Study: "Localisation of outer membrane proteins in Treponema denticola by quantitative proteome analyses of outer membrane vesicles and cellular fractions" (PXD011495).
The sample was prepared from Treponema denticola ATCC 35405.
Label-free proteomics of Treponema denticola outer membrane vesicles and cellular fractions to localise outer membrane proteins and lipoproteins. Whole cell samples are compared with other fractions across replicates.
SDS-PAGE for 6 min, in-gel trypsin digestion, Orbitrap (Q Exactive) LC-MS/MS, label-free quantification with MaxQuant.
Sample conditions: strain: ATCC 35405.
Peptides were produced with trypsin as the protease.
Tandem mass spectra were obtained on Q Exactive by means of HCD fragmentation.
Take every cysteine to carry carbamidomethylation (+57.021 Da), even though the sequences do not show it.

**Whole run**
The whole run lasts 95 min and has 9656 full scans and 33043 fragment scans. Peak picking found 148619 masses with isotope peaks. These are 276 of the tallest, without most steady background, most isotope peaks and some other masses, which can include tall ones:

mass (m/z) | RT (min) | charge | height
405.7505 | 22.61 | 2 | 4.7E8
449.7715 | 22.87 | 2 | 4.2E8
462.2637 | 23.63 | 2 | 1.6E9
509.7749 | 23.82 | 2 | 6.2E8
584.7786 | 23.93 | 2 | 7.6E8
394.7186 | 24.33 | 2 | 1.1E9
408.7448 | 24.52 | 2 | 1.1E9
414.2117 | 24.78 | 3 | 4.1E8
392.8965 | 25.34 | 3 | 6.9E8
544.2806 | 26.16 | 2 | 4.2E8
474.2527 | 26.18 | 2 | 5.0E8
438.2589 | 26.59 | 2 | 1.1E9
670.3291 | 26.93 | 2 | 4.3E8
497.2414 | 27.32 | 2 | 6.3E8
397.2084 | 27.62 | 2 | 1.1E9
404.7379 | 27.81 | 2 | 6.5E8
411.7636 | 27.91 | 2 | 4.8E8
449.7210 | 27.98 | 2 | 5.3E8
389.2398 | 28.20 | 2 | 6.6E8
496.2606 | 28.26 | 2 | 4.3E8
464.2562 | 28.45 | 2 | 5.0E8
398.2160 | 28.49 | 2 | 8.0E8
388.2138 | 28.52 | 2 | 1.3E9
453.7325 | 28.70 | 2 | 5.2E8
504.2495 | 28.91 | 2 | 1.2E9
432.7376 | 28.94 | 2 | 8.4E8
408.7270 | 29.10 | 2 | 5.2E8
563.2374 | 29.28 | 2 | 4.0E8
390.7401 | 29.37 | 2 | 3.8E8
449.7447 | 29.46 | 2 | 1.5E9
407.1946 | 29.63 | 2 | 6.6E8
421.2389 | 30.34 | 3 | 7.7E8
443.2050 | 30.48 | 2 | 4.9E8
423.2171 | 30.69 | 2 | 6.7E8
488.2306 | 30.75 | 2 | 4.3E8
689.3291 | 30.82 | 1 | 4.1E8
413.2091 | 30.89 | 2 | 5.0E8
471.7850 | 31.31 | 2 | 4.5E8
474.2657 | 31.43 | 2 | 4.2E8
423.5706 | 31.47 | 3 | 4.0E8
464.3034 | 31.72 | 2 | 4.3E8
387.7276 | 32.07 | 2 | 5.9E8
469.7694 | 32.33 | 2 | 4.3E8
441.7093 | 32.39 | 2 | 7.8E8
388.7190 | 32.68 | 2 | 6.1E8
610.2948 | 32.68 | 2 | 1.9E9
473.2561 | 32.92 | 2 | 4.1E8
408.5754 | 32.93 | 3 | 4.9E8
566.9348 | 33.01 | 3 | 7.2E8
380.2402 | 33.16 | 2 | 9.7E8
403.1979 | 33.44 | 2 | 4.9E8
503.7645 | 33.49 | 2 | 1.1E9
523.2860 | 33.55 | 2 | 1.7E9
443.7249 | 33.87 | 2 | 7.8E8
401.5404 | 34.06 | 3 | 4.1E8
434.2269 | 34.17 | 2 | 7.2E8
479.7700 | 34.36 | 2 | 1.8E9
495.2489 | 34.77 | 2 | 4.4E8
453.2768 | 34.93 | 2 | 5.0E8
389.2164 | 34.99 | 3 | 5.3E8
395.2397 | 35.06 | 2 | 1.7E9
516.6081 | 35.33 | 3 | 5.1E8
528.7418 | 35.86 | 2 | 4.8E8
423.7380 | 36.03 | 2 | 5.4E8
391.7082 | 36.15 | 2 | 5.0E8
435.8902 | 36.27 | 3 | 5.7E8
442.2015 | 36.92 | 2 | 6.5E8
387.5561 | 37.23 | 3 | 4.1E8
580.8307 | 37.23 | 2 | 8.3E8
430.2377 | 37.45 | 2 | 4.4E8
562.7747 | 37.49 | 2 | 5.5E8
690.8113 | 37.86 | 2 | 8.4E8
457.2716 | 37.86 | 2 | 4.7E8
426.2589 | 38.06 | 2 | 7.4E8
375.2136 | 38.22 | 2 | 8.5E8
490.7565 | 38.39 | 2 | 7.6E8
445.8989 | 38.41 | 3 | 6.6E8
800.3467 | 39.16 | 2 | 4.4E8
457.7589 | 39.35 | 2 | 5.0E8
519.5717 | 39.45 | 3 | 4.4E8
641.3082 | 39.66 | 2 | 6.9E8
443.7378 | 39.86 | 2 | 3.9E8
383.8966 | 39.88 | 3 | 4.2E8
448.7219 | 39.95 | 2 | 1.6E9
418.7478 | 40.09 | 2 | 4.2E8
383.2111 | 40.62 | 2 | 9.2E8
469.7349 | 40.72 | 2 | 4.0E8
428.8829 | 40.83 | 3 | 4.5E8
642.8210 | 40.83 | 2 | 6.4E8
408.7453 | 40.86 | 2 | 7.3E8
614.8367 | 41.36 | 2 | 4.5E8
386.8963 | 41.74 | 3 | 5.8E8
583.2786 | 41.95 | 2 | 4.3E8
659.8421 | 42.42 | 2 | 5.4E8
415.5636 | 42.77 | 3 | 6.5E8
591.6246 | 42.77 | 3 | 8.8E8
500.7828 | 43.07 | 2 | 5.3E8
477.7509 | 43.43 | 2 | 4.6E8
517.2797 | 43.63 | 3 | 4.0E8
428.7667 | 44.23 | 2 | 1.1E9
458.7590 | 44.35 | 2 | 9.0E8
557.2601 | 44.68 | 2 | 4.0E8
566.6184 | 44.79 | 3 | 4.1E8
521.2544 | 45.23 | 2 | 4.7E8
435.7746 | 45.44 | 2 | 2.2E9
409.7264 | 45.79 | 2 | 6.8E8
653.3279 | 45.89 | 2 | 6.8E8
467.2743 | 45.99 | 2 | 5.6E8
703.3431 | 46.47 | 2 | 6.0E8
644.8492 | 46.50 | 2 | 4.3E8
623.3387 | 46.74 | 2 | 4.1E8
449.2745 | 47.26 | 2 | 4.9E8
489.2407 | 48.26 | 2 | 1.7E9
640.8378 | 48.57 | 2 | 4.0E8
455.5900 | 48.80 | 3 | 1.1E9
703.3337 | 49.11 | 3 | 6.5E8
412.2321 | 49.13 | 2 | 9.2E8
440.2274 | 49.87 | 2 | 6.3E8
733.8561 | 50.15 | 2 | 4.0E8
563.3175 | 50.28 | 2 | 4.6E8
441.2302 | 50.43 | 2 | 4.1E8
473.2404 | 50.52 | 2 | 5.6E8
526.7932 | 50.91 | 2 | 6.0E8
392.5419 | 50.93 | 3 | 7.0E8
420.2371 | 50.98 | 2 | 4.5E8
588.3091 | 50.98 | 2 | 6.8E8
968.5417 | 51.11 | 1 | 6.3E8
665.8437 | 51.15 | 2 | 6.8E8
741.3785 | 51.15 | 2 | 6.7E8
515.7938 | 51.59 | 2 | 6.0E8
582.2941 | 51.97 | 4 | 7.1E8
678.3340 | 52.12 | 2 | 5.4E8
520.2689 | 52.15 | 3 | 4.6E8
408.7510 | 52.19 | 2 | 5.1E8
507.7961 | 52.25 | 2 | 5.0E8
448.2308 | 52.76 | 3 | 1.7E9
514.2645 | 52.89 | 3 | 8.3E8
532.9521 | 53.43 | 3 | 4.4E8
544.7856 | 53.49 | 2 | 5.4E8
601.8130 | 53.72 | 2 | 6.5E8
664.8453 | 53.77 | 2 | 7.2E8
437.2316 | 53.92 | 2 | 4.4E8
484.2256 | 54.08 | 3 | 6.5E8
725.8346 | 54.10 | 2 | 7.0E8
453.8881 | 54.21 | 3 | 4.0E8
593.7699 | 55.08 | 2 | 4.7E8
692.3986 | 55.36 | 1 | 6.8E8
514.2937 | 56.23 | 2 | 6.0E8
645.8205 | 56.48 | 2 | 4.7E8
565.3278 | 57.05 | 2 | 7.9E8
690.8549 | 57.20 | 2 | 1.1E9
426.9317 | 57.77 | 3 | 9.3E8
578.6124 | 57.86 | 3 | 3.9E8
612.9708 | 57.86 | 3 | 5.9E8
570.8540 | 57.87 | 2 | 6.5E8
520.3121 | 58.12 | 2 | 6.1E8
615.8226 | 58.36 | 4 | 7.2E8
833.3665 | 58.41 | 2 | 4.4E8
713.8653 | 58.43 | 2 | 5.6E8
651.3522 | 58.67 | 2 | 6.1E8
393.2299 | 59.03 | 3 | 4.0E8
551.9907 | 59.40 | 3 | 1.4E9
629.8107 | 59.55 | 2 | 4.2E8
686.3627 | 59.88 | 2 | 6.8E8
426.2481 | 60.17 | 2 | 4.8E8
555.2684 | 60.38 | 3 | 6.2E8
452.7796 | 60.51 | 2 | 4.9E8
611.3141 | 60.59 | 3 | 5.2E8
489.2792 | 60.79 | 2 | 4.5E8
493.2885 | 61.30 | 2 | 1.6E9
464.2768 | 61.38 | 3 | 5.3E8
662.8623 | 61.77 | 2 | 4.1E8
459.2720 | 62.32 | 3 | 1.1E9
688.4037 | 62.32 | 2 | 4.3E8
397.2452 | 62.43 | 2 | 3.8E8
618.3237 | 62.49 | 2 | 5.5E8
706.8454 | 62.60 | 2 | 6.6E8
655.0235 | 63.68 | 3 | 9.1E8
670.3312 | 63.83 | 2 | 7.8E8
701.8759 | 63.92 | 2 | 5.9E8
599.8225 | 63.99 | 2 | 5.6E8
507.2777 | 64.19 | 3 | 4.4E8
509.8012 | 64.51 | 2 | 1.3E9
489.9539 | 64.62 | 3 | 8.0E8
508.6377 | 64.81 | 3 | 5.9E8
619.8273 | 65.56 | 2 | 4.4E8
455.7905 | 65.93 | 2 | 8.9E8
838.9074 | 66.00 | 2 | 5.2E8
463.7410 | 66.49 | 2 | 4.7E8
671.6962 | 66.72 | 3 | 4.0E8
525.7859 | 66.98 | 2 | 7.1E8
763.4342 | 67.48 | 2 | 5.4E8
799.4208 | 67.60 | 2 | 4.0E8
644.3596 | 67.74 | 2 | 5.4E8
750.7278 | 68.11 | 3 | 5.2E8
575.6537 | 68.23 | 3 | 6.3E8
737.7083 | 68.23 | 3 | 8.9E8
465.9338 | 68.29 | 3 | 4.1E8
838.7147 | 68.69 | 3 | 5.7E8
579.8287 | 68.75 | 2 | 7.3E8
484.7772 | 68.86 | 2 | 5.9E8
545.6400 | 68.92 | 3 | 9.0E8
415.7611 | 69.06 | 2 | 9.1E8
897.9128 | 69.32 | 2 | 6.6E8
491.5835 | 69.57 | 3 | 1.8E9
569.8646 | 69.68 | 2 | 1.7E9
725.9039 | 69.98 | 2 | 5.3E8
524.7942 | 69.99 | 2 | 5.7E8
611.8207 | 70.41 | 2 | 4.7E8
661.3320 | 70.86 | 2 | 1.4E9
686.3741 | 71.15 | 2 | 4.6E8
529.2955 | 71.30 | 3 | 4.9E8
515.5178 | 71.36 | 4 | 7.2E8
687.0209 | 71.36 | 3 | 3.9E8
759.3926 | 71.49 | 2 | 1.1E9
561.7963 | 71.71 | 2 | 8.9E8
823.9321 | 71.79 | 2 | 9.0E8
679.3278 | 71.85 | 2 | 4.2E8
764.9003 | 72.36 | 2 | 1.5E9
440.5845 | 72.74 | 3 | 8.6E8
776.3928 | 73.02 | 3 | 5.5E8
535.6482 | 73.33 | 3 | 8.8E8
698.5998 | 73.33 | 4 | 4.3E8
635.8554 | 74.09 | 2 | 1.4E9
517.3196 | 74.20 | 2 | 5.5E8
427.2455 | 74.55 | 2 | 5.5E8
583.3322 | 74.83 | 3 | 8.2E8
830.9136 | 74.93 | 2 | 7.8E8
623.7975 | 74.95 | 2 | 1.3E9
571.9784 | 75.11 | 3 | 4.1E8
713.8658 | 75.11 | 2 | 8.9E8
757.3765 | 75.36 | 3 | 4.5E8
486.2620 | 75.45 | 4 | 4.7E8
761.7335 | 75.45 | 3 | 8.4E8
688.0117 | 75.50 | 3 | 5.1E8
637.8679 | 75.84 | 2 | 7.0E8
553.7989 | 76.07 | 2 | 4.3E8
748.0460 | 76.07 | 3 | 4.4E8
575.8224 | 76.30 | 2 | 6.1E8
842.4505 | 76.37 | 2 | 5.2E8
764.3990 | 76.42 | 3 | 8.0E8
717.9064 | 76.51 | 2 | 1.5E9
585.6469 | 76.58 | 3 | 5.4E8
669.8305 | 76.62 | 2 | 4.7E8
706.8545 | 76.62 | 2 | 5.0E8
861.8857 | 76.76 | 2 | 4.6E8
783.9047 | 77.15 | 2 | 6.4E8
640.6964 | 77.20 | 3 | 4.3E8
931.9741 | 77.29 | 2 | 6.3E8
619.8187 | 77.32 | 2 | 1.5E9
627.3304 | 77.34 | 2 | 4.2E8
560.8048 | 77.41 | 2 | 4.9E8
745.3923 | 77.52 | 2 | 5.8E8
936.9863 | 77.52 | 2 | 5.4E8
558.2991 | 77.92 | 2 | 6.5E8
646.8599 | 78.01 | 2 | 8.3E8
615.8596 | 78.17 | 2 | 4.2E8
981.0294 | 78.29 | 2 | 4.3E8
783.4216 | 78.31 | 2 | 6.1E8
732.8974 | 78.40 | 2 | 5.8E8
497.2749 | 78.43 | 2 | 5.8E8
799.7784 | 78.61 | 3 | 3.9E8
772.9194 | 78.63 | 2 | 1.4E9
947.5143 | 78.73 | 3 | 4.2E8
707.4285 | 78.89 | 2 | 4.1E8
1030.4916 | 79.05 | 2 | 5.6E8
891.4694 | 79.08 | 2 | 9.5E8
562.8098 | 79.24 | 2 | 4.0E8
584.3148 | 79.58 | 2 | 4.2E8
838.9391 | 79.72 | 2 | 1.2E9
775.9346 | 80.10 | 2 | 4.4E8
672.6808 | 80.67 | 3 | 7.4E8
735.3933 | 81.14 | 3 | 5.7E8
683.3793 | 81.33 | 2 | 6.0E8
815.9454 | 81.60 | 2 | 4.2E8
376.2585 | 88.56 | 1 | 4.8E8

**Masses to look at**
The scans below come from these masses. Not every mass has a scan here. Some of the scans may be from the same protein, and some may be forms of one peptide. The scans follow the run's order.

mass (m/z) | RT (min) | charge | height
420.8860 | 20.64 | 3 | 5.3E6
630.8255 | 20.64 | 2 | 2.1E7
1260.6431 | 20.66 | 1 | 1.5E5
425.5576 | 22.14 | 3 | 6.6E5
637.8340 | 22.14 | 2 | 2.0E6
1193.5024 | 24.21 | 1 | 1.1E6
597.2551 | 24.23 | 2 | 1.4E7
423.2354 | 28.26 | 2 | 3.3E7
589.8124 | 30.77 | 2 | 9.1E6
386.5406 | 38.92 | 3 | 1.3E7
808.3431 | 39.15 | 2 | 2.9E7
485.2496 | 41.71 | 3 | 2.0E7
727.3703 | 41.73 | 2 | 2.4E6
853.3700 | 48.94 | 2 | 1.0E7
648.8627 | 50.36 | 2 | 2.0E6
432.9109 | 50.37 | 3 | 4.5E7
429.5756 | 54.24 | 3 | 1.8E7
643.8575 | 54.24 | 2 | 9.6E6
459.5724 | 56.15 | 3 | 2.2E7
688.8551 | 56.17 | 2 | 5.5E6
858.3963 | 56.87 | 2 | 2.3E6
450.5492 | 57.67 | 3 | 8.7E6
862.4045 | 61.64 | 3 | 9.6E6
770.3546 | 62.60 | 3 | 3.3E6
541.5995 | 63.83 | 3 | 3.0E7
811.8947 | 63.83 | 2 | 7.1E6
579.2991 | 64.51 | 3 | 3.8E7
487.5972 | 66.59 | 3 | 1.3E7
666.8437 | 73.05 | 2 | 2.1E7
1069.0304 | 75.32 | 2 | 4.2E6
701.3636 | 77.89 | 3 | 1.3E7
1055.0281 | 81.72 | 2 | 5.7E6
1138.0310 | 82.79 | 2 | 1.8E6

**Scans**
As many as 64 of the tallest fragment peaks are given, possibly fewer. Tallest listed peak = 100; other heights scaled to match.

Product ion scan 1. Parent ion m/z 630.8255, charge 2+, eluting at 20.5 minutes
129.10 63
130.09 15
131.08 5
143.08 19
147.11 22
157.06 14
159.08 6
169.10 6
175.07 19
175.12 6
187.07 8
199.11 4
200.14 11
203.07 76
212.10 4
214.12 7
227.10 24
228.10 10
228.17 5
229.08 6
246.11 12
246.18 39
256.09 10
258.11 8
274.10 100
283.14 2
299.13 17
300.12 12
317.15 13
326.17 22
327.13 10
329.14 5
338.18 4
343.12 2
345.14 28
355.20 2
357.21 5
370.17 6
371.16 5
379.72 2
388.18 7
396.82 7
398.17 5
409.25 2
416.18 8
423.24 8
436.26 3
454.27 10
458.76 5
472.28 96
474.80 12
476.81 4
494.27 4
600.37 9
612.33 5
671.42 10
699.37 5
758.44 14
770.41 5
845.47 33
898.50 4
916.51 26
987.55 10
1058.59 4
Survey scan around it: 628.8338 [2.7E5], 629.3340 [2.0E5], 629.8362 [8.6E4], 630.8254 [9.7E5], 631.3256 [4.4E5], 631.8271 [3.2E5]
Marked peaks: y1 = 147.11; y2 = 246.18; y4 = 472.28; y5 = 600.37; y7 = 758.44; y7^2 = 379.72; y8 = 845.47; y8^2 = 423.24; y9 = 916.51; y9^2 = 458.76; y10 = 987.55; y10^2 = 494.27; y11 = 1058.59; b2 = 203.07; b3 = 274.10; b4 = 345.14; b5 = 416.18; y1-18 = 129.10; y1-17 = 130.09; y2-18 = 228.17; y3-18 = 357.21; y4-18 = 454.27; y9-18 = 898.50; b3-18 = 256.09; b4-18 = 327.13; b5-18 = 398.17; a2 = 175.07; a3 = 246.11; a4 = 317.15; a5 = 388.18; int. AS-28 = 131.08; int. AA = 143.08; int. AS = 159.08; int. DA = 187.07; int. PE-28 = 199.11; int. AK = 200.14; int. AAA = 214.12; int. PE = 227.10; int. DAA = 258.11; int. PEV = 326.17; int. DAAA = 329.14; int. KPE = 355.20
Best match: SDAAASSAKPEVK, probability 0.99
From: Methionine--tRNA ligase (metG, Q73NT9)

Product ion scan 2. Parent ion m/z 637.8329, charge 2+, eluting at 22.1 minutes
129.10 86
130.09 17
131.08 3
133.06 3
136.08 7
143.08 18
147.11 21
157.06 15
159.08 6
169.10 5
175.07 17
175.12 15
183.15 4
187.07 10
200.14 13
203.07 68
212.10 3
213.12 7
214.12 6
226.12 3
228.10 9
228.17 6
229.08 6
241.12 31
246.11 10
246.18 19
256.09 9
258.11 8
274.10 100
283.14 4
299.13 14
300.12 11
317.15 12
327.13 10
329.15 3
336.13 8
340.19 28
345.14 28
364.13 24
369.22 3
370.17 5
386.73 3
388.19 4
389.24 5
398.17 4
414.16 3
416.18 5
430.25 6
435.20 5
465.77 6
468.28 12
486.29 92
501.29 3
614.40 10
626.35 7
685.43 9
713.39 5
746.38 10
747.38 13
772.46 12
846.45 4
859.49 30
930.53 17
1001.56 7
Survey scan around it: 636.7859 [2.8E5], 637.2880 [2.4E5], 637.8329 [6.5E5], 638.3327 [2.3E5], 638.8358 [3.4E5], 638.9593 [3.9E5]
Relative to scan 1, the neutral mass is about 14.01 Da heavier. Shared peaks include that scan's b2, b3, b4, b5, y1 and y2. Shifted by that mass, divided by the ion's charge: that scan's y4 to 486.29, y7 to 772.46, y7^2 to 386.73, y8 to 859.49, y8^2 to 430.25.
Marked peaks: y1 = 147.11; y2 = 246.18; y3 = 389.24; y4 = 486.29; y7 = 772.46; y7^2 = 386.73; y8 = 859.49; y8^2 = 430.25; y9 = 930.53; y9^2 = 465.77; y10 = 1001.56; y10^2 = 501.29; b2 = 203.07; b3 = 274.10; b4 = 345.14; b5 = 416.18; y1-18 = 129.10; y1-17 = 130.09; y2-18 = 228.17; y4-18 = 468.28; b3-18 = 256.09; b4-18 = 327.13; b5-18 = 398.17; b10-17^2 = 435.20; a2 = 175.07; a3 = 246.11; a4 = 317.15; int. AS-28 = 131.08; int. AA = 143.08; int. AS = 159.08; int. DA = 187.07; int. AK = 200.14; int. PE(me)-28 = 213.12; int. AAA = 214.12; int. PE(me) = 241.12; int. DAA = 258.11; int. DAAA = 329.15; int. PE(me)V = 340.19; int. KPE(me) = 369.22
Best match: SDAAASSAKPE(me)VK, probability 0.90
From: Methionine--tRNA ligase (metG, Q73NT9)

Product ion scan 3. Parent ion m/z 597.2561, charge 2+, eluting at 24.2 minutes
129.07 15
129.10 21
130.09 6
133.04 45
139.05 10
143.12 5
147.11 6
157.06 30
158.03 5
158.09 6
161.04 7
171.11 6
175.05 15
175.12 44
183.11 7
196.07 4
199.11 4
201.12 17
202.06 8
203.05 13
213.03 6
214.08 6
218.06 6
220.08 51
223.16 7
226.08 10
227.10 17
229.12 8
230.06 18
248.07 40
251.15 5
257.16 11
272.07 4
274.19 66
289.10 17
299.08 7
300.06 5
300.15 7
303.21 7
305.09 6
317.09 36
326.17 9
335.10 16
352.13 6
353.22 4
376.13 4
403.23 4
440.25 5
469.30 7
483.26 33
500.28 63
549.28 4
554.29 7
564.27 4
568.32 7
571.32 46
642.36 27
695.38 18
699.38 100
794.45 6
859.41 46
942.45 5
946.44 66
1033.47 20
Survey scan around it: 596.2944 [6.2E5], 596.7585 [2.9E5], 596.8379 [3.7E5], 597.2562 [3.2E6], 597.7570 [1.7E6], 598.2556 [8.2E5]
Marked peaks: y1 = 175.12; y2 = 274.19; y3 = 403.23; y4 = 500.28; y5 = 571.32; y6 = 642.36; y7 = 699.38; y8 = 859.41; y9 = 946.44; y10 = 1033.47; b2 = 248.07; b3 = 335.10; y1-17 = 158.09; y2-17 = 257.16; y4-17 = 483.26; y5-17 = 554.29; b2-18 = 230.06; b3-18 = 317.09; a1 = 133.04; a2 = 220.08; int. GA = 129.07; int. PE-28 = 199.11; int. EV-28 = 201.12; int. CG = 218.06; int. PE = 227.10; int. EV = 229.12; int. CGA = 289.10; int. SCG = 305.09; int. PEV = 326.17; int. SCGA = 376.13
Best match: CSSCGAAPEVR, probability 0.99
From: Methionine--tRNA ligase (metG, Q73NT9)

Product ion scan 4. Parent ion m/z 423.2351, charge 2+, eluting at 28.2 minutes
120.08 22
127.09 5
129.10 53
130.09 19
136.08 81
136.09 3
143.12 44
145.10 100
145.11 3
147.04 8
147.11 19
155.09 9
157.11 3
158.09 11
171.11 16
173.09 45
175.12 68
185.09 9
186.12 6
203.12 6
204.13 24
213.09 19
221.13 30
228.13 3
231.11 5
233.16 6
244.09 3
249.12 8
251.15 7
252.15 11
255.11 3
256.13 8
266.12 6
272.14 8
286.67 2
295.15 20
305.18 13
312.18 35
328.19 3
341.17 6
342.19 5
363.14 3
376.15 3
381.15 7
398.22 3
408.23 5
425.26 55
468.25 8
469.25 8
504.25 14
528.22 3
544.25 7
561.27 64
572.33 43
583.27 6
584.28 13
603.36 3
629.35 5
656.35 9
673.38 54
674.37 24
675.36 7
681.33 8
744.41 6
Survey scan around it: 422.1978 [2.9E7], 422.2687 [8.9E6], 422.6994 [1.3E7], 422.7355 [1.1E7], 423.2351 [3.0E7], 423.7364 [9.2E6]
Marked peaks: y1 = 175.12; y2 = 312.18; y3 = 425.26; y4 = 572.33; y4^2 = 286.67; y5 = 673.38; y6 = 744.41; b2 = 173.09; y1-18 = 157.11; y1-17 = 158.09; y2-17 = 295.15; y3-17 = 408.23; y5-17 = 656.35; y5-18^2 = 328.19; b3-18 = 256.13; a2 = 145.10; int. TF-28 = 221.13; int. TF-18 = 231.11; int. TF = 249.12; int. IH = 251.15; int. FIH = 398.22; F immonium = 120.08
Best match: TATFIHR, probability 0.99
From: Methionine--tRNA ligase (metG, Q73NT9)

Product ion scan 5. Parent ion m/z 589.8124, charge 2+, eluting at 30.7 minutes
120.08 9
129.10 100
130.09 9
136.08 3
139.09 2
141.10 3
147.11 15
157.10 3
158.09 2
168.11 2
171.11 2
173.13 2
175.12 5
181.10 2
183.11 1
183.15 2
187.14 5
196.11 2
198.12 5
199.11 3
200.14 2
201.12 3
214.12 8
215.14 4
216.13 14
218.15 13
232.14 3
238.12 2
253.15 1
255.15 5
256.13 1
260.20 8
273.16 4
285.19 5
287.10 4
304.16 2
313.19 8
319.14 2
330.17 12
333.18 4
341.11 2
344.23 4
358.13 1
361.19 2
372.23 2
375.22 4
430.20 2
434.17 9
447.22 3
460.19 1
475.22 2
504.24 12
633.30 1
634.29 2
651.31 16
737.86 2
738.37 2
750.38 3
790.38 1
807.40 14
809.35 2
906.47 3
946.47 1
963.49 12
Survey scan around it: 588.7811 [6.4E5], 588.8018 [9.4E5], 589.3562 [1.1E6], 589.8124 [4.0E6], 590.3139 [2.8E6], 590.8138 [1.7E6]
Marked peaks: y1 = 147.11; y2 = 218.15; y3 = 333.18; y4 = 447.22; y5 = 504.24; y6 = 651.31; y7 = 750.38; y8 = 807.40; y9 = 906.47; y10 = 963.49; b2 = 216.13; b3 = 273.16; b4 = 372.23; y1-18 = 129.10; y1-17 = 130.09; y2-18 = 200.14; y2-17 = 201.12; y4-17 = 430.20; y6-18 = 633.30; y6-17 = 634.29; y8-17 = 790.38; y10-17 = 946.47; b2-18 = 198.12; b2-17 = 199.11; b3-18 = 255.15; b3-17 = 256.13; a4 = 344.23; int. GV = 157.10; int. GVG = 214.12; int. KGV = 285.19; int. GND = 287.10; int. GVF = 304.16; int. GVGV = 313.19; int. FGN = 319.14; int. GNDA = 358.13; int. FGND = 434.17; F immonium = 120.08
Best match: SKGVGVFGNDAK, probability 0.99
From: Methionine--tRNA ligase (metG, Q73NT9)

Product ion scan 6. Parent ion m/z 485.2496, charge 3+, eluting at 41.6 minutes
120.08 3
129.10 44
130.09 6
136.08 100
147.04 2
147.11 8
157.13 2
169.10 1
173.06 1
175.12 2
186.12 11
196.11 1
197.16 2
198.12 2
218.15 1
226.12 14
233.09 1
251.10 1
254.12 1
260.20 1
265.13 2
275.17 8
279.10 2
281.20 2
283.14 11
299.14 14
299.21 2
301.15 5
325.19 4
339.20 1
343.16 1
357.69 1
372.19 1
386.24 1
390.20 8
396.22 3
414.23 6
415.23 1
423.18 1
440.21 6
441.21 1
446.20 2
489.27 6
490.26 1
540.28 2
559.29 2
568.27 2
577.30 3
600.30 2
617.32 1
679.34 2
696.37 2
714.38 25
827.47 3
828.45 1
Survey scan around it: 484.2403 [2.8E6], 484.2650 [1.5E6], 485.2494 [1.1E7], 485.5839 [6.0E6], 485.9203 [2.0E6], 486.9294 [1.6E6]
Marked peaks: y1 = 147.11; y2 = 218.15; y3 = 275.17; y4 = 390.20; y5 = 489.27; y7 = 714.38; y7^2 = 357.69; y8 = 827.47; y8^2 = 414.23; y1-18 = 129.10; y1-17 = 130.09; y4-18 = 372.19; y6-17 = 600.30; y7-18 = 696.37; a2 = 299.14; int. DG = 173.06; int. GK = 186.12; int. PQ-28 = 198.12; int. PQ = 226.12; int. YD-28 = 251.10; int. YD = 279.10; int. GKI = 299.21; int. DGK = 301.15; int. PQV = 325.19; int. IPQ = 339.20; int. QVD = 343.16; int. PQVD = 440.21; int. PQVDGA = 568.27; Y immonium = 136.08
Best match: YYDGKIPQVDGAK, probability 0.99
From: Methionine--tRNA ligase (metG, Q73NT9)

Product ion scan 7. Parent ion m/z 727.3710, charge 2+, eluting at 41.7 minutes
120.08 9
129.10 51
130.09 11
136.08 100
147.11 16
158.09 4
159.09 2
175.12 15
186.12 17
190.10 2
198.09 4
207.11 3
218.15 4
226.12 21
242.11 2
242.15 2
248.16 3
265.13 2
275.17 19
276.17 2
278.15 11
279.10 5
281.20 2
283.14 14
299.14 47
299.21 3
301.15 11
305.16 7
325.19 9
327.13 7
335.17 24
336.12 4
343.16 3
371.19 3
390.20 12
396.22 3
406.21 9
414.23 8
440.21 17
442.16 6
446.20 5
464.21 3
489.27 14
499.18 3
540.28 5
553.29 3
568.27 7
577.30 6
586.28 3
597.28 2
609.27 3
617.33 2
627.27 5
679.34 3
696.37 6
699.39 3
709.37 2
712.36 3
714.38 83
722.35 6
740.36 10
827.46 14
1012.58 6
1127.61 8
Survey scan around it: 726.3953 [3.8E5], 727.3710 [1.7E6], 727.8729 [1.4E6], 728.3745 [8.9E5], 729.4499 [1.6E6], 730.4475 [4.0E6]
The same neutral mass as scan 6, at another charge and at about the same time. Recurring here: that scan's y1, y2, y3, y4, y5, y7, y8 and y8^2.
Marked peaks: y1 = 147.11; y2 = 218.15; y3 = 275.17; y4 = 390.20; y5 = 489.27; y6 = 617.33; y7 = 714.38; y8 = 827.46; y8^2 = 414.23; y10 = 1012.58; y11 = 1127.61; b2 = 327.13; b3 = 442.16; b4 = 499.18; b5 = 627.27; b6 = 740.36; y1-18 = 129.10; y1-17 = 130.09; y7-18 = 696.37; b5-18 = 609.27; b6-18 = 722.35; a2 = 299.14; int. GK = 186.12; int. PQ = 226.12; int. YD = 279.10; int. GKI = 299.21; int. DGK = 301.15; int. PQV = 325.19; int. YDG = 336.12; int. QVD = 343.16; int. PQVD = 440.21; int. YDGK = 464.21; int. PQVDGA = 568.27; Y immonium = 136.08
Best match: YYDGKIPQVDGAK, probability 0.99
From: Methionine--tRNA ligase (metG, Q73NT9)

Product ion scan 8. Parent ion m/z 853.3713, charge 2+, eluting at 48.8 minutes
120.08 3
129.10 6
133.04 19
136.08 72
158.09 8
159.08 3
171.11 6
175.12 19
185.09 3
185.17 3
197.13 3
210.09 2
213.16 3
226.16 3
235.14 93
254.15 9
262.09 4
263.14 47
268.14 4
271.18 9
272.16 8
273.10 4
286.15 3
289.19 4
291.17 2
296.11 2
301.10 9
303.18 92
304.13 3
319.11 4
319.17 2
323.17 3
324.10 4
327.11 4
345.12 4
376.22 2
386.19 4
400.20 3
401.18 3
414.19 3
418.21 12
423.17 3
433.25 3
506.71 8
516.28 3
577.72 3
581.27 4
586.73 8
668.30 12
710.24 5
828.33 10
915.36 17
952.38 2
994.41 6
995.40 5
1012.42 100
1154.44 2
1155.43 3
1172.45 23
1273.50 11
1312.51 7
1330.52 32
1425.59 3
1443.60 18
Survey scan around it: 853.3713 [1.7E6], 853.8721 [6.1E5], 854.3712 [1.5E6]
Marked peaks: y1 = 175.12; y3 = 303.18; y4 = 418.21; y5 = 581.27; y6 = 668.30; y7 = 828.33; y8 = 915.36; y9 = 1012.42; y9^2 = 506.71; y10 = 1172.45; y10^2 = 586.73; y11 = 1273.50; y12 = 1330.52; y13 = 1443.60; b2 = 263.14; b3 = 376.22; b4 = 433.25; y1-17 = 158.09; y3-17 = 286.15; y4-18 = 400.20; y4-17 = 401.18; y9-18 = 994.41; y9-17 = 995.40; y10-18 = 1154.44; y10-17 = 1155.43; y10-18^2 = 577.72; y12-18 = 1312.51; y13-18 = 1425.59; b5-18 = 516.28; a2 = 235.14; int. GT = 159.08; int. LG = 171.11; int. PS = 185.09; int. VL-28 = 185.17; int. VL = 213.16; int. LGT-18 = 254.15; int. TC = 262.09; int. LGT = 272.16; int. GTC-18 = 301.10; int. GTC = 319.11; int. CPS-18 = 327.11; int. CPS = 345.12; int. PSCSYD = 710.24; C(cam) immonium = 133.04; Y immonium = 136.08
Best match: YVLGTCPSCSYDGAR, probability 0.99
From: Methionine--tRNA ligase (metG, Q73NT9)

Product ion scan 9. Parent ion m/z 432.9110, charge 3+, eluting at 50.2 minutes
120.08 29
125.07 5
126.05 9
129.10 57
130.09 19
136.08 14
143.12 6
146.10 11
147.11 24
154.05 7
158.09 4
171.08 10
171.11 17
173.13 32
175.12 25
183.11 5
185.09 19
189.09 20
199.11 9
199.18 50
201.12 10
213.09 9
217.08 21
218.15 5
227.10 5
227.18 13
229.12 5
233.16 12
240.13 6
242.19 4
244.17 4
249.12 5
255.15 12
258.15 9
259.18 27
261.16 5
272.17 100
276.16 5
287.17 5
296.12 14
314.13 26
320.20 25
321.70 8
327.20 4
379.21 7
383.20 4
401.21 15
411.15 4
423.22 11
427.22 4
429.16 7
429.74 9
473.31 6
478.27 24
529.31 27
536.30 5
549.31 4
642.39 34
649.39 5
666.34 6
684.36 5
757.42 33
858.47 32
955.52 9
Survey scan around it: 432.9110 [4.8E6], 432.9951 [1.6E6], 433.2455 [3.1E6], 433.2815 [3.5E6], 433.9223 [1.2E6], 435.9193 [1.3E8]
Marked peaks: y1 = 175.12; y2 = 272.17; y3 = 401.21; y4 = 529.31; y5 = 642.39; y5^2 = 321.70; y6 = 757.42; y6^2 = 379.21; y7 = 858.47; y7^2 = 429.74; y8 = 955.52; y8^2 = 478.27; b2 = 227.18; y1-17 = 158.09; y2-17 = 255.15; y3-18 = 383.20; a2 = 199.18; int. PT-28 = 171.11; int. DP-28 = 185.09; int. TD-28 = 189.09; int. PT = 199.11; int. LD-28 = 201.12; int. DP = 213.09; int. TD = 217.08; int. EP = 227.10; int. LD = 229.12; int. KE-18 = 240.13; int. LK = 242.19; int. KE = 258.15; int. DPT-18 = 296.12; int. DPT = 314.13; int. LDPT = 427.22; int. DPTD = 429.16; int. PTDLKE = 684.36
Best match: LLDPTDLKEPR, probability 0.99
From: Methionine--tRNA ligase (metG, Q73NT9)

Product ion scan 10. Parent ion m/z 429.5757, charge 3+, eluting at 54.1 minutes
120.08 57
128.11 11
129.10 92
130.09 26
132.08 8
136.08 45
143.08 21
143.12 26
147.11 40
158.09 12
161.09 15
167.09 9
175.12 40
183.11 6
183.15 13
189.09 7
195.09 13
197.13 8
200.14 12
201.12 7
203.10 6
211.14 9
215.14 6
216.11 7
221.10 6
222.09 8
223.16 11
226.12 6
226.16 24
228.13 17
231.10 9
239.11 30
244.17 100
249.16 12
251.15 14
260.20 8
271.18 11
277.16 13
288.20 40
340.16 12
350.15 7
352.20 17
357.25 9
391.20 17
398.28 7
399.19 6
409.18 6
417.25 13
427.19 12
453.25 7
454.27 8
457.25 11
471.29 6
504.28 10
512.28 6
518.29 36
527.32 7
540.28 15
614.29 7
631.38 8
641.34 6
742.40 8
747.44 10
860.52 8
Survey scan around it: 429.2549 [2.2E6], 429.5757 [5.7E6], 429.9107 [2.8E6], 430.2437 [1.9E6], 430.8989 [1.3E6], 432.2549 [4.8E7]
Marked peaks: y1 = 147.11; y2 = 244.17; y3 = 357.25; y4 = 471.29; y6 = 747.44; y7 = 860.52; b2 = 189.09; b4 = 427.19; b5 = 540.28; y1-18 = 129.10; y1-17 = 130.09; y2-18 = 226.16; y4-17 = 454.27; b4-18 = 409.18; a2 = 161.09; a5 = 512.28; int. TTH = 340.16; int. THL = 352.20; int. YIN = 391.20; int. TTHL = 453.25; int. LYIN = 504.28; Y immonium = 136.08
Best match: STTHLYINLPK, probability 0.99
From: Methionine--tRNA ligase (metG, Q73NT9)

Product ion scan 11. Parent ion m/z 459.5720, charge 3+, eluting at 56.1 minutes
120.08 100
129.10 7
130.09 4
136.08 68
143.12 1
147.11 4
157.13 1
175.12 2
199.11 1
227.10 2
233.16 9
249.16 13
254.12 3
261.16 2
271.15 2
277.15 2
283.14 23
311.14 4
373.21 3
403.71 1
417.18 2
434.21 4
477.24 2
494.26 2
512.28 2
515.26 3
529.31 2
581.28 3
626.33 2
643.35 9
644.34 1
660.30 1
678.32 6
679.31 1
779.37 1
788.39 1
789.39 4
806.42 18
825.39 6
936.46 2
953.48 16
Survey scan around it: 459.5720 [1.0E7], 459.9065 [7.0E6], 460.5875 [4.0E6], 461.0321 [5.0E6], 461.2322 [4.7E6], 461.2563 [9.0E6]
Marked peaks: y1 = 147.11; y3 = 373.21; y4 = 529.31; y5 = 643.35; y6 = 806.42; y6^2 = 403.71; y7 = 953.48; y7^2 = 477.24; b2 = 311.14; y1-18 = 129.10; y1-17 = 130.09; y4-17 = 512.28; y5-17 = 626.33; y6-17 = 789.39; y7-17 = 936.46; a2 = 283.14; int. PE-28 = 199.11; int. PE = 227.10; int. IF-28 = 233.16; int. YI-28 = 249.16; int. IF = 261.16; int. NR = 271.15; int. YI = 277.15; int. YNR = 434.21; int. FYNR = 581.28; F immonium = 120.08; Y immonium = 136.08
Best match: FYIFYNRPEK, probability 0.99
From: Methionine--tRNA ligase (metG, Q73NT9)

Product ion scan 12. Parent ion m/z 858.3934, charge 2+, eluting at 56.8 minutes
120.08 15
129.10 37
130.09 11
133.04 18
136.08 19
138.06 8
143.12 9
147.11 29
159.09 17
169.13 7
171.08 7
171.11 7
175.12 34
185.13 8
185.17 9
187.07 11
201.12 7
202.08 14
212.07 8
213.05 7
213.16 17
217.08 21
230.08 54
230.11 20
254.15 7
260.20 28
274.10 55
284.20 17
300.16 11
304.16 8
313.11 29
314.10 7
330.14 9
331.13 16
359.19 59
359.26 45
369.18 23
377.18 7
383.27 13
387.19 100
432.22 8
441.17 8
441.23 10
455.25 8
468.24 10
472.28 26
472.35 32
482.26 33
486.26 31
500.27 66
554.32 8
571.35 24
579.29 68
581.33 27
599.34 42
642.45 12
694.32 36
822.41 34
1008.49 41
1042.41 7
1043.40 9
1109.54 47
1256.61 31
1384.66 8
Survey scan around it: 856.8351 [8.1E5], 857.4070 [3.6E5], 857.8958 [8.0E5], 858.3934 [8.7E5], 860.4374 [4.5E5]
Marked peaks: y1 = 175.12; y2 = 304.16; y3 = 432.22; y4 = 579.29; y5 = 694.32; y6 = 822.41; y7 = 1008.49; y8 = 1109.54; y9 = 1256.61; y10 = 1384.66; b2 = 230.08; b3 = 331.13; b2-18 = 212.07; b2-17 = 213.05; b3-18 = 313.11; b3-17 = 314.10; b4-18 = 441.17; a2 = 202.08; int. TQF = 377.18; F immonium = 120.08; W immonium = 159.09
Best match: NDTQFTWKDFQER at M+1, probability 0.99
From: Methionine--tRNA ligase (metG, Q73NT9)

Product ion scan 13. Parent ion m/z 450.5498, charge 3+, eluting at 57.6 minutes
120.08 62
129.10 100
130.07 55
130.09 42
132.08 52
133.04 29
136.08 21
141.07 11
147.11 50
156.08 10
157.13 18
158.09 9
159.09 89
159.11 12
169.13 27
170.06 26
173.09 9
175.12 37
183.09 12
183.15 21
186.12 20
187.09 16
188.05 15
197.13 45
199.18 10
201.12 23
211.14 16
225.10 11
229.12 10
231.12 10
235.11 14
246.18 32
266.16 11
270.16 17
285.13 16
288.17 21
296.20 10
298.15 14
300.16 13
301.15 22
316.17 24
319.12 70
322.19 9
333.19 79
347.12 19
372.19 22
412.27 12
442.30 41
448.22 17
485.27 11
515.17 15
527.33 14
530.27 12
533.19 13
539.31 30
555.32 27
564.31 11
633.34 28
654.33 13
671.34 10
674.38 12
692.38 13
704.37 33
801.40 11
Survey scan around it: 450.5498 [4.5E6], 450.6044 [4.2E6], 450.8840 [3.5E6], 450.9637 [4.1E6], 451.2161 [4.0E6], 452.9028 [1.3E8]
Marked peaks: y1 = 147.11; y2 = 333.19; y3 = 448.22; y5 = 633.34; y6 = 704.37; b2 = 347.12; b4 = 533.19; y1-18 = 129.10; y1-17 = 130.09; y2-17 = 316.17; b4-18 = 515.17; a1 = 133.04; a2 = 319.12; int. ADL = 300.16; int. GKD = 301.15; int. AGKD = 372.19; W immonium = 159.09
Best match: CWADLAGKDWK, probability 0.99
From: Methionine--tRNA ligase (metG, Q73NT9)

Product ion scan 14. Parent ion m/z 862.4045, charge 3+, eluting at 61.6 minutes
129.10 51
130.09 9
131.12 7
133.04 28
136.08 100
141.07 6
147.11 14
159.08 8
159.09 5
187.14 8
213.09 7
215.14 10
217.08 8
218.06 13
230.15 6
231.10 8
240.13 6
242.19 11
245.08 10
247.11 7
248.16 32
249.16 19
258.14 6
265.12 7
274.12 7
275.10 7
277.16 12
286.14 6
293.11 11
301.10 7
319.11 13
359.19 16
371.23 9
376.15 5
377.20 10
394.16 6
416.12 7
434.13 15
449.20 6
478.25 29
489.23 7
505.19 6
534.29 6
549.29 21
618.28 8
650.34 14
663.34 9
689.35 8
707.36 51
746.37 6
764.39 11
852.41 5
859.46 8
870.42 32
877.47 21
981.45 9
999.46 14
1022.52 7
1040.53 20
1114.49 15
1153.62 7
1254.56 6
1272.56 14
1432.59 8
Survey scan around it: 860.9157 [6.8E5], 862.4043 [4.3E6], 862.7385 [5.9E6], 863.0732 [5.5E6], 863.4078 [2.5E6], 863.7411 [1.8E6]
Marked peaks: y1 = 147.11; y2 = 248.16; y3 = 377.20; y4 = 478.25; y5 = 549.29; y6 = 650.34; y7 = 707.36; y8 = 870.42; y9 = 999.46; y10 = 1114.49; y12 = 1272.56; y13 = 1432.59; b2 = 242.19; b3 = 371.23; b4 = 534.29; b5 = 663.34; b6 = 764.39; b7 = 877.47; b8 = 1040.53; b9 = 1153.62; y1-18 = 129.10; y1-17 = 130.09; y2-18 = 230.15; y3-18 = 359.19; y7-18 = 689.35; y8-18 = 852.41; y9-18 = 981.45; y12-18 = 1254.56; b6-18 = 746.37; b7-18 = 859.46; b8-18 = 1022.52; int. GT-18 = 141.07; int. GT = 159.08; int. TL-28 = 187.14; int. ET-18 = 213.09; int. TL = 215.14; int. TD = 217.08; int. CG = 218.06; int. ET = 231.10; int. KE-18 = 240.13; int. DE = 245.08; int. LY-28 = 249.16; int. KE = 258.14; int. EY-28 = 265.12; int. IC = 274.12; int. EY-18 = 275.10; int. LY = 277.16; int. EY = 293.11; int. CGT-18 = 301.10; int. CGT = 319.11; int. YET-18 = 376.15; int. YET = 394.16; int. CGTD = 434.13; C(cam) immonium = 133.04; Y immonium = 136.08
Best match: LKEYETLYICGTDEYGTATETK, probability 0.99
From: Methionine--tRNA ligase (metG, Q73NT9)

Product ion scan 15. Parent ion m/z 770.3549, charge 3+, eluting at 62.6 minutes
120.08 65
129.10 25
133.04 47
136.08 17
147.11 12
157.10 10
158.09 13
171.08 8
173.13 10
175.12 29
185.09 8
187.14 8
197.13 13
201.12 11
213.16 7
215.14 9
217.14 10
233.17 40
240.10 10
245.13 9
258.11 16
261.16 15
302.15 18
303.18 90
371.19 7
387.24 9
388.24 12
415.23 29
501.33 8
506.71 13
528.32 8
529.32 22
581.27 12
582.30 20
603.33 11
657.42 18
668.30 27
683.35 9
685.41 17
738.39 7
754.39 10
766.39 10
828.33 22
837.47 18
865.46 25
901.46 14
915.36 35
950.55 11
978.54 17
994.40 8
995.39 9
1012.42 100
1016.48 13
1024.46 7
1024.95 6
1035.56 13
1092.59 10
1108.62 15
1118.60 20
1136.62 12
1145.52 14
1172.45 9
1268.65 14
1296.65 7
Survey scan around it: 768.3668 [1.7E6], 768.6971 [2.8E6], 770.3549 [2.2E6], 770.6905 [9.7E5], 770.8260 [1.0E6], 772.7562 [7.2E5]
Marked peaks: y1 = 175.12; y3 = 303.18; y5 = 581.27; y6 = 668.30; y7 = 828.33; y8 = 915.36; y9 = 1012.42; y9^2 = 506.71; y10 = 1172.45; y18^2 = 1024.46; b2 = 261.16; b5 = 603.33; b6 = 766.39; b7 = 865.46; b8 = 978.54; b9 = 1035.56; b10 = 1136.62; b11 = 1296.65; y1-17 = 158.09; y9-18 = 994.40; y9-17 = 995.39; b10-18 = 1118.60; a2 = 233.17; a6 = 738.39; a7 = 837.47; a8 = 950.55; a10 = 1108.62; a11 = 1268.65; int. PS-28 = 157.10; int. PS = 185.09; int. VL = 213.16; F immonium = 120.08; C(cam) immonium = 133.04; Y immonium = 136.08
Best match: FLADRYVLGTCPSCSYDGAR at M+1, probability 0.99
From: Methionine--tRNA ligase (metG, Q73NT9)

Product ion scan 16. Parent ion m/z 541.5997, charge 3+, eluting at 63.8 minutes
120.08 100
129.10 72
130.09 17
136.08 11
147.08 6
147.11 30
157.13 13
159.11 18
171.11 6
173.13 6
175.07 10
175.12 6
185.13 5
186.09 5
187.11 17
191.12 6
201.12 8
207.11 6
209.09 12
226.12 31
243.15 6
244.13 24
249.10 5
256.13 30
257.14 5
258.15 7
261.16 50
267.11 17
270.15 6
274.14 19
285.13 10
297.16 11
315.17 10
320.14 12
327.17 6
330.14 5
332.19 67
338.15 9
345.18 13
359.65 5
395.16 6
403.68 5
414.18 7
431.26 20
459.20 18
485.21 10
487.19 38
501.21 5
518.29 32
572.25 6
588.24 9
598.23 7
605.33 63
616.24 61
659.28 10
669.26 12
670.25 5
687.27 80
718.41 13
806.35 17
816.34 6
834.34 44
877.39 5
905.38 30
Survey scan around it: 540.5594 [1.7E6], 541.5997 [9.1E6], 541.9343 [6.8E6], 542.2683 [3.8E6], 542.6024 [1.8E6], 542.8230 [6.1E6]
Marked peaks: y1 = 147.11; y2 = 261.16; y3 = 332.19; y4 = 431.26; y5 = 518.29; y6 = 605.33; y7 = 718.41; b4 = 487.19; b5 = 616.24; b6 = 687.27; b7 = 834.34; b8 = 905.38; y1-18 = 129.10; y1-17 = 130.09; y2-18 = 243.15; y2-17 = 244.13; y3-17 = 315.17; b5-18 = 598.23; b6-18 = 669.26; b7-18 = 816.34; a2 = 175.07; a4 = 459.20; a5 = 588.24; a6 = 659.28; a7 = 806.35; a8 = 877.39; int. AL-28 = 157.13; int. SV-28 = 159.11; int. VA = 171.11; int. LS-28 = 173.13; int. AL = 185.13; int. AN = 186.09; int. SV = 187.11; int. LS = 201.12; int. HE-18 = 249.10; int. SSV-18 = 256.13; int. FH-28 = 257.14; int. SVA = 258.15; int. HE = 267.11; int. SSV = 274.14; int. FH = 285.13; int. HEA-18 = 320.14; int. HEA = 338.15; int. SSVA = 345.18; int. FHE = 414.18; int. FHEA = 485.21; int. SFHE = 501.21; F immonium = 120.08
Best match: DSFHEAFALSSVANK, probability 0.99
From: Methionine--tRNA ligase (metG, Q73NT9)

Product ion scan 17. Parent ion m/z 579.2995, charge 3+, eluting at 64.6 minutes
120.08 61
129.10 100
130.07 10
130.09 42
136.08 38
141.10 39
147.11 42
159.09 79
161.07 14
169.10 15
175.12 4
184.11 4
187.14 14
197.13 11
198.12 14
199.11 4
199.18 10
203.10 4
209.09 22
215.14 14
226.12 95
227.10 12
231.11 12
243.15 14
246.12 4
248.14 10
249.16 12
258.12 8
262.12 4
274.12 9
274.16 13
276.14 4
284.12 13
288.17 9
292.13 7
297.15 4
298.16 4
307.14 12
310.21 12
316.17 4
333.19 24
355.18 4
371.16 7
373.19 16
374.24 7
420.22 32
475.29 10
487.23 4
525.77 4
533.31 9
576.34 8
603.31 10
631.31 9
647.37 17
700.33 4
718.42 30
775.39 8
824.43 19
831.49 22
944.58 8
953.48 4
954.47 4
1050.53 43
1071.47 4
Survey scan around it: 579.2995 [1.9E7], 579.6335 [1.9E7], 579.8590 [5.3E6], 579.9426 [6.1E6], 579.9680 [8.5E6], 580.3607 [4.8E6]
Marked peaks: y1 = 147.11; y2 = 333.19; y3 = 420.22; y4 = 533.31; y7 = 824.43; y8 = 953.48; y9 = 1050.53; y9^2 = 525.77; b2 = 169.10; b3 = 297.15; y1-18 = 129.10; y1-17 = 130.09; y2-17 = 316.17; y13-18^2 = 775.39; a2 = 141.10; int. GSF-18 = 274.12; int. PEG = 284.12; int. GSF = 292.13; int. PEGS = 371.16; int. PQF = 373.19; int. PQFN = 487.23; int. PEGSFL = 631.31; F immonium = 120.08; W immonium = 159.09
Best match: APQFNKPEGSFLSWK, probability 0.99
From: Methionine--tRNA ligase (metG, Q73NT9)
Probably co-isolated: LTIIAATTGGLK, 2+, precursor 579.86. Ions: b2 = 215.14; y4 = 374.24; y5 = 475.29; y6 = 576.34; y7 = 647.37; y9 = 831.49; y10 = 944.58

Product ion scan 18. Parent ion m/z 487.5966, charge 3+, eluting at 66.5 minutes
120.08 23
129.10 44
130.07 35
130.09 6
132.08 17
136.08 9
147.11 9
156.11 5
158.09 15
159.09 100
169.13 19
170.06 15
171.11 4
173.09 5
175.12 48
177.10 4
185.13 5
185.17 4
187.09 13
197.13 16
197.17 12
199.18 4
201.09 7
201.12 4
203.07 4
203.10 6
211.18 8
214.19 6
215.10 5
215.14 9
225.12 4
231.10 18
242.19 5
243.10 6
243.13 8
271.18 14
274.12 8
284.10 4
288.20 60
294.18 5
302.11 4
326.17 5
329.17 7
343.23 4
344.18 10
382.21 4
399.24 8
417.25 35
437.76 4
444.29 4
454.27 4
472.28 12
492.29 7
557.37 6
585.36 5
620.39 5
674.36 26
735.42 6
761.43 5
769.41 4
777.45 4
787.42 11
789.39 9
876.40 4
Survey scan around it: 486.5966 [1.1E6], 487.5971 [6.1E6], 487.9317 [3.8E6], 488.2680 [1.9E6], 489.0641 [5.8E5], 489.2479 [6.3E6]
Marked peaks: y1 = 175.12; y2 = 288.20; y3 = 417.25; y5 = 674.36; y6 = 789.39; b2 = 242.19; b3 = 343.23; b4 = 472.28; b5 = 585.36; b7 = 787.42; y1-17 = 158.09; y2-17 = 271.18; y3-18 = 399.24; y5-17^2 = 329.17; b4-18 = 454.27; b7-18 = 769.41; a2 = 214.19; a5 = 557.37; int. AE-28 = 173.09; int. IT-18 = 197.13; int. AE = 201.09; int. LS = 201.12; int. SD = 203.07; int. TE-28 = 203.10; int. IT = 215.14; int. EL-18 = 225.12; int. TE = 231.10; int. EL = 243.13; int. DW-28 = 274.12; int. DW = 302.11; int. ITE-18 = 326.17; int. ITE = 344.18; W immonium = 159.09
Best match: KITELSDWAELR, probability 0.99
From: Methionine--tRNA ligase (metG, Q73NT9)

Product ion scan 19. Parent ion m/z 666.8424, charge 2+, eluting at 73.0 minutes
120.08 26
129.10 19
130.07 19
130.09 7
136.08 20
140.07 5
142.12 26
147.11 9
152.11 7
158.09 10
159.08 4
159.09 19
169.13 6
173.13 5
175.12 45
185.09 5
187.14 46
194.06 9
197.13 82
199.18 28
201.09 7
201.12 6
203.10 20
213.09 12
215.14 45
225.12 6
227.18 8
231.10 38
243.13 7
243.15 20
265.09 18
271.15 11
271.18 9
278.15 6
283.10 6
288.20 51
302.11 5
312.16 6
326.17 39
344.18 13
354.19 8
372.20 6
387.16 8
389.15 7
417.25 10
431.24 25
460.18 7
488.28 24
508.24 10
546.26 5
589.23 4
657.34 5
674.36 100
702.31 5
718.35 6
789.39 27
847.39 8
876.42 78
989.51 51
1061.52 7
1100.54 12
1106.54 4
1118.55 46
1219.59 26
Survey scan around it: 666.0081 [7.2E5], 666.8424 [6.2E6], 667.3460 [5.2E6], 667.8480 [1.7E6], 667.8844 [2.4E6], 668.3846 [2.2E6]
Relative to scan 18, this peptide measures about 128.10 Da lighter. Shared peaks include scan 18's y1, y2, y3, y5 and y6. Shifted by that mass: that scan's b3 to 215.14 (b2 here), b4 to 344.18 (b3 here).
Marked peaks: y1 = 175.12; y2 = 288.20; y3 = 417.25; y4 = 488.28; y5 = 674.36; y6 = 789.39; y7 = 876.42; y8 = 989.51; y9 = 1118.55; y10 = 1219.59; b2 = 215.14; b3 = 344.18; y1-17 = 158.09; y2-17 = 271.18; y5-17 = 657.34; y9-18 = 1100.54; b2-18 = 197.13; b3-18 = 326.17; a2 = 187.14; int. LS-28 = 173.13; int. AE = 201.09; int. LS = 201.12; int. TE-28 = 203.10; int. TE-18 = 213.09; int. EL-18 = 225.12; int. TE = 231.10; int. EL = 243.13; int. DW = 302.11; int. SDW = 389.15; int. SDWA = 460.18; W immonium = 159.09
Best match: ITELSDWAELR, probability 0.99
From: Methionine--tRNA ligase (metG, Q73NT9)

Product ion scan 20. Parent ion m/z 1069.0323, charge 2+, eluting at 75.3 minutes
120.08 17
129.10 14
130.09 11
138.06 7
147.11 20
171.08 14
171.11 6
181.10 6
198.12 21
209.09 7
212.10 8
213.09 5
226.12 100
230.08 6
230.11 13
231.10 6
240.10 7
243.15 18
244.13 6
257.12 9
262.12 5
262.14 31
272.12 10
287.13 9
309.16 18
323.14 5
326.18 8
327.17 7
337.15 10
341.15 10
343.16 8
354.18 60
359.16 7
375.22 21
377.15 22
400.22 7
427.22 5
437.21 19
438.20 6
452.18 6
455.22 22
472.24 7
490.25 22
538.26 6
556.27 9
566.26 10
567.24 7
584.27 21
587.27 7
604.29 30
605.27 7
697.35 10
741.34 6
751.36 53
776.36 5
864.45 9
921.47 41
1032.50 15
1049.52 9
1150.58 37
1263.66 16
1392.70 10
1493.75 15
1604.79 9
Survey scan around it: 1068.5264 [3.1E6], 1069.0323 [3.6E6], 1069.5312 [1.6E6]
Marked peaks: y1 = 147.11; y2 = 262.14; y3 = 375.22; y4 = 490.25; y5 = 604.29; y6 = 751.36; y7 = 864.45; y8 = 921.47; y9 = 1049.52; y10 = 1150.58; y11 = 1263.66; y12 = 1392.70; y13 = 1493.75; y1-18 = 129.10; y1-17 = 130.09; y2-18 = 244.13; y4-18 = 472.24; y5-17 = 587.27; y9-17 = 1032.50; y14-17 = 1604.79; b2-18 = 171.08; b3-18 = 272.12; int. GI = 171.11; int. PQ-28 = 198.12; int. QT-18 = 212.10; int. TE-18 = 213.09; int. PQ = 226.12; int. ND = 230.08; int. QT = 230.11; int. TE = 231.10; int. QQ = 257.12; int. FN = 262.12; int. TQG = 287.13; int. TPQ-18 = 309.16; int. TPQ = 327.17; int. QTE-18 = 341.15; int. NDL = 343.16; int. PQQ = 354.18; int. QTE = 359.16; int. FND = 377.15; int. ITQG = 400.22; int. TPQQ = 455.22; int. PQQTE = 584.27; int. PQQTEI = 697.35; F immonium = 120.08
Best match: TSTPQQTEITQGIFNDLDK at M+1, probability 0.99
From: Methionine--tRNA ligase (metG, Q73NT9)

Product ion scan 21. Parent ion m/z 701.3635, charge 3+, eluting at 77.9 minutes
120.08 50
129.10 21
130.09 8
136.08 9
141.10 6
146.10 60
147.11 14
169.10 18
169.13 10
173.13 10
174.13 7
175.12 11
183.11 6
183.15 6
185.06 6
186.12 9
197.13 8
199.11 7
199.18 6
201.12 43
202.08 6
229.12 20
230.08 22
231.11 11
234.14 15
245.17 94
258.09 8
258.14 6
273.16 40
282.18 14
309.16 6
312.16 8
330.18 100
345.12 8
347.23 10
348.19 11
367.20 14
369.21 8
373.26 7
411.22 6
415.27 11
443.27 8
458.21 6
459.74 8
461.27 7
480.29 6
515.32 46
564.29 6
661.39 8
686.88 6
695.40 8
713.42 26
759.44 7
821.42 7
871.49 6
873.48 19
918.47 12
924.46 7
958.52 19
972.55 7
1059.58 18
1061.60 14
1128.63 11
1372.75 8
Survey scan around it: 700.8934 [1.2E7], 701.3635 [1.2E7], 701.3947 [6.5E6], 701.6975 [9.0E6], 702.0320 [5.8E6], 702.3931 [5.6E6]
Marked peaks: y1 = 147.11; y4 = 348.19; y5 = 461.27; y7 = 661.39; y8 = 821.42; y9 = 918.47; y9^2 = 459.74; b2 = 230.08; b8 = 924.46; y1-18 = 129.10; y1-17 = 130.09; y2-18 = 186.12; y3-18 = 273.16; y4-18 = 330.18; y5-18 = 443.27; a2 = 202.08; int. IGS = 258.14; int. PCS = 345.12; int. PCSL = 458.21; F immonium = 120.08
Best match: DNIPFHTVIFPCSLIGSGK, probability 0.90
From: Methionine--tRNA ligase (metG, Q73NT9)
Probably co-isolated: DIISVNSLADVVR, 2+, precursor 700.89. Ions: y1 = 175.12; b2 = 229.12; y3 = 373.26; y7 = 759.44; y8 = 873.48; y9 = 972.55; y10 = 1059.58

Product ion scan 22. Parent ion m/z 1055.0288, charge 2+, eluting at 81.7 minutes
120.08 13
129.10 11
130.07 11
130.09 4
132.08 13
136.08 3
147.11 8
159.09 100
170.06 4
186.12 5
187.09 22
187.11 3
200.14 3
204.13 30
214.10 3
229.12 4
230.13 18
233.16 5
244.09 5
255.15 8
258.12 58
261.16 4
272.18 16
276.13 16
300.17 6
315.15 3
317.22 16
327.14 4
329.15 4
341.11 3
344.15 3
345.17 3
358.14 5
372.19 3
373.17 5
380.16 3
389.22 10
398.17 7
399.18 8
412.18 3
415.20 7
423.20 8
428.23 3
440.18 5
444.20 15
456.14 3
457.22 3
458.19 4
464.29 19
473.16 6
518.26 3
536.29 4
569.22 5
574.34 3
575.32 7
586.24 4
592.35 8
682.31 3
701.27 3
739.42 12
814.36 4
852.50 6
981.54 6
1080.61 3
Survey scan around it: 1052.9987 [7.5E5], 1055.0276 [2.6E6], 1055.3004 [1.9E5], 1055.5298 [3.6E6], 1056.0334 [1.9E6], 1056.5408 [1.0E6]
Marked peaks: y1 = 147.11; y2 = 204.13; y3 = 317.22; y4 = 464.29; y5 = 592.35; y6 = 739.42; y7 = 852.50; y8 = 981.54; y9 = 1080.61; b2 = 258.12; b3 = 444.20; y1-18 = 129.10; y1-17 = 130.09; y2-18 = 186.12; y2-17 = 187.11; y5-17 = 575.32; a2 = 230.13; int. LD = 229.12; int. LF-28 = 233.16; int. DQ = 244.09; int. LF = 261.16; int. WL-28 = 272.18; int. FQ = 276.13; int. WL = 300.17; int. NDV = 329.15; int. DVE = 344.15; int. WW-28 = 345.17; int. DQN = 358.14; int. WW = 373.17; int. LFQ = 389.22; int. WLD = 415.20; int. FQF = 423.20; int. NDVE = 458.19; int. DQND = 473.16; int. ELFQ = 518.26; int. LFQF = 536.29; F immonium = 120.08; W immonium = 159.09
Best match: AWWLDQNDVELFQFIGK, probability 0.98
From: Methionine--tRNA ligase (metG, Q73NT9)

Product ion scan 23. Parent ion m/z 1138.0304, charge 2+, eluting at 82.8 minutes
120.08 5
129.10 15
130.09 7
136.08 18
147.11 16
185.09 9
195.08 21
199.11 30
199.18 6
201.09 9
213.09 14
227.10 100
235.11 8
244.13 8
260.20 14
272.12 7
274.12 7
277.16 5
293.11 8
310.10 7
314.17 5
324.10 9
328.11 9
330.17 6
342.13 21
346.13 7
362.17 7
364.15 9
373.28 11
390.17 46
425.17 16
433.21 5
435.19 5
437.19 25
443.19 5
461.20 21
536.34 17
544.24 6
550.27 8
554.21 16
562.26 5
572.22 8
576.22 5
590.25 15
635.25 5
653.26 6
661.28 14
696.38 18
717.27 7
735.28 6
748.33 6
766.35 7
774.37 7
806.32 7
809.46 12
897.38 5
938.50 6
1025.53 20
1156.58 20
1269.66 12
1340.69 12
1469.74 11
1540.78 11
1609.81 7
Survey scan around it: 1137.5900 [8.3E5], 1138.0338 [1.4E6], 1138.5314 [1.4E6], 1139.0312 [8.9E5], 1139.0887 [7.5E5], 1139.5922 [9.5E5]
Marked peaks: y1 = 147.11; y2 = 260.20; y3 = 373.28; y4 = 536.34; y5 = 696.38; y6 = 809.46; y7 = 938.50; y8 = 1025.53; y9 = 1156.58; y10 = 1269.66; y11 = 1340.69; y12 = 1469.74; y13 = 1540.78; b3 = 346.13; b5 = 572.22; b6 = 735.28; b7 = 806.32; y1-18 = 129.10; y1-17 = 130.09; b2-18 = 213.09; b3-18 = 328.11; b4-18 = 425.17; b5-18 = 554.21; b6-18 = 717.27; int. AEA = 272.12; int. EAL = 314.17; int. SEL = 330.17; int. DPE = 342.13; int. EYA = 364.15; int. PEY = 390.17; int. YAEA = 435.19; int. LCY = 437.19; int. PEYA = 461.20; int. LCYL = 550.27; int. PEYAE = 590.25; int. PEYAEA = 661.28; Y immonium = 136.08
Best match: ETDPEYAEALMSELCYLIK, probability 0.99
From: Methionine--tRNA ligase (metG, Q73NT9)

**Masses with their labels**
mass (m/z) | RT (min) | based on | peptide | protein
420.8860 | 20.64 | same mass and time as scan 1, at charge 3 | SDAAASSAKPEVK | metG
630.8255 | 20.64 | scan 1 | SDAAASSAKPEVK | metG
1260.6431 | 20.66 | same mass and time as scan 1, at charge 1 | SDAAASSAKPEVK | metG
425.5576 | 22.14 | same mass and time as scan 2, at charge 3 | SDAAASSAKPE(me)VK | metG
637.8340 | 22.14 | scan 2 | SDAAASSAKPE(me)VK | metG
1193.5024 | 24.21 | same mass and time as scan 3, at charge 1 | CSSCGAAPEVR | metG
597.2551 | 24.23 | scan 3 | CSSCGAAPEVR | metG
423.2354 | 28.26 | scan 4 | TATFIHR | metG
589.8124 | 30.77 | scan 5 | SKGVGVFGNDAK | metG
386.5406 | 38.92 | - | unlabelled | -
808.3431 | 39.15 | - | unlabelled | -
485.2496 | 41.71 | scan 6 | YYDGKIPQVDGAK | metG
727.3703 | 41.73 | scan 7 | YYDGKIPQVDGAK | metG
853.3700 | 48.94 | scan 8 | YVLGTCPSCSYDGAR | metG
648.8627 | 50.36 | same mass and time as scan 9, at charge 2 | LLDPTDLKEPR | metG
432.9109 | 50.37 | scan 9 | LLDPTDLKEPR | metG
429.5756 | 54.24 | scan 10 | STTHLYINLPK | metG
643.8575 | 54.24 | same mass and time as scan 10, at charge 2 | STTHLYINLPK | metG
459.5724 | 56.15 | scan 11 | FYIFYNRPEK | metG
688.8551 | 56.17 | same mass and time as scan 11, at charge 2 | FYIFYNRPEK | metG
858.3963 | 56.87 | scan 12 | NDTQFTWKDFQER at M+1 | metG
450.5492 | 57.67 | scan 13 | CWADLAGKDWK | metG
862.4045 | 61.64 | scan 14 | LKEYETLYICGTDEYGTATETK | metG
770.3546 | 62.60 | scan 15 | FLADRYVLGTCPSCSYDGAR at M+1 | metG
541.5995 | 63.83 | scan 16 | DSFHEAFALSSVANK | metG
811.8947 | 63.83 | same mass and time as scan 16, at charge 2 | DSFHEAFALSSVANK | metG
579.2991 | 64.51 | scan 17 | APQFNKPEGSFLSWK | metG
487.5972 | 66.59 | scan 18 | KITELSDWAELR | metG
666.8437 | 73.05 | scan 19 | ITELSDWAELR | metG
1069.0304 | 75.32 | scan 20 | TSTPQQTEITQGIFNDLDK at M+1 | metG
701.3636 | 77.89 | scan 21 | DNIPFHTVIFPCSLIGSGK | metG
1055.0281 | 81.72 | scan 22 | AWWLDQNDVELFQFIGK | metG
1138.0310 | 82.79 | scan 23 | ETDPEYAEALMSELCYLIK | metG

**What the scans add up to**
- Scans 1, 2, 3, 4, 5, 6, 7, 8, 9, 10, 11, 12, 13, 14, 15, 16, 17, 18, 19, 20, 21, 22 and 23: 21 peptides of Methionine--tRNA ligase (metG, Q73NT9). These scans cover residues 37-58, 94-112, 132-151, 161-193, 268-314, 338-349, 360-382, 398-417, 440-466, 478-496, 531-545 and 603-615 of its 793 residues.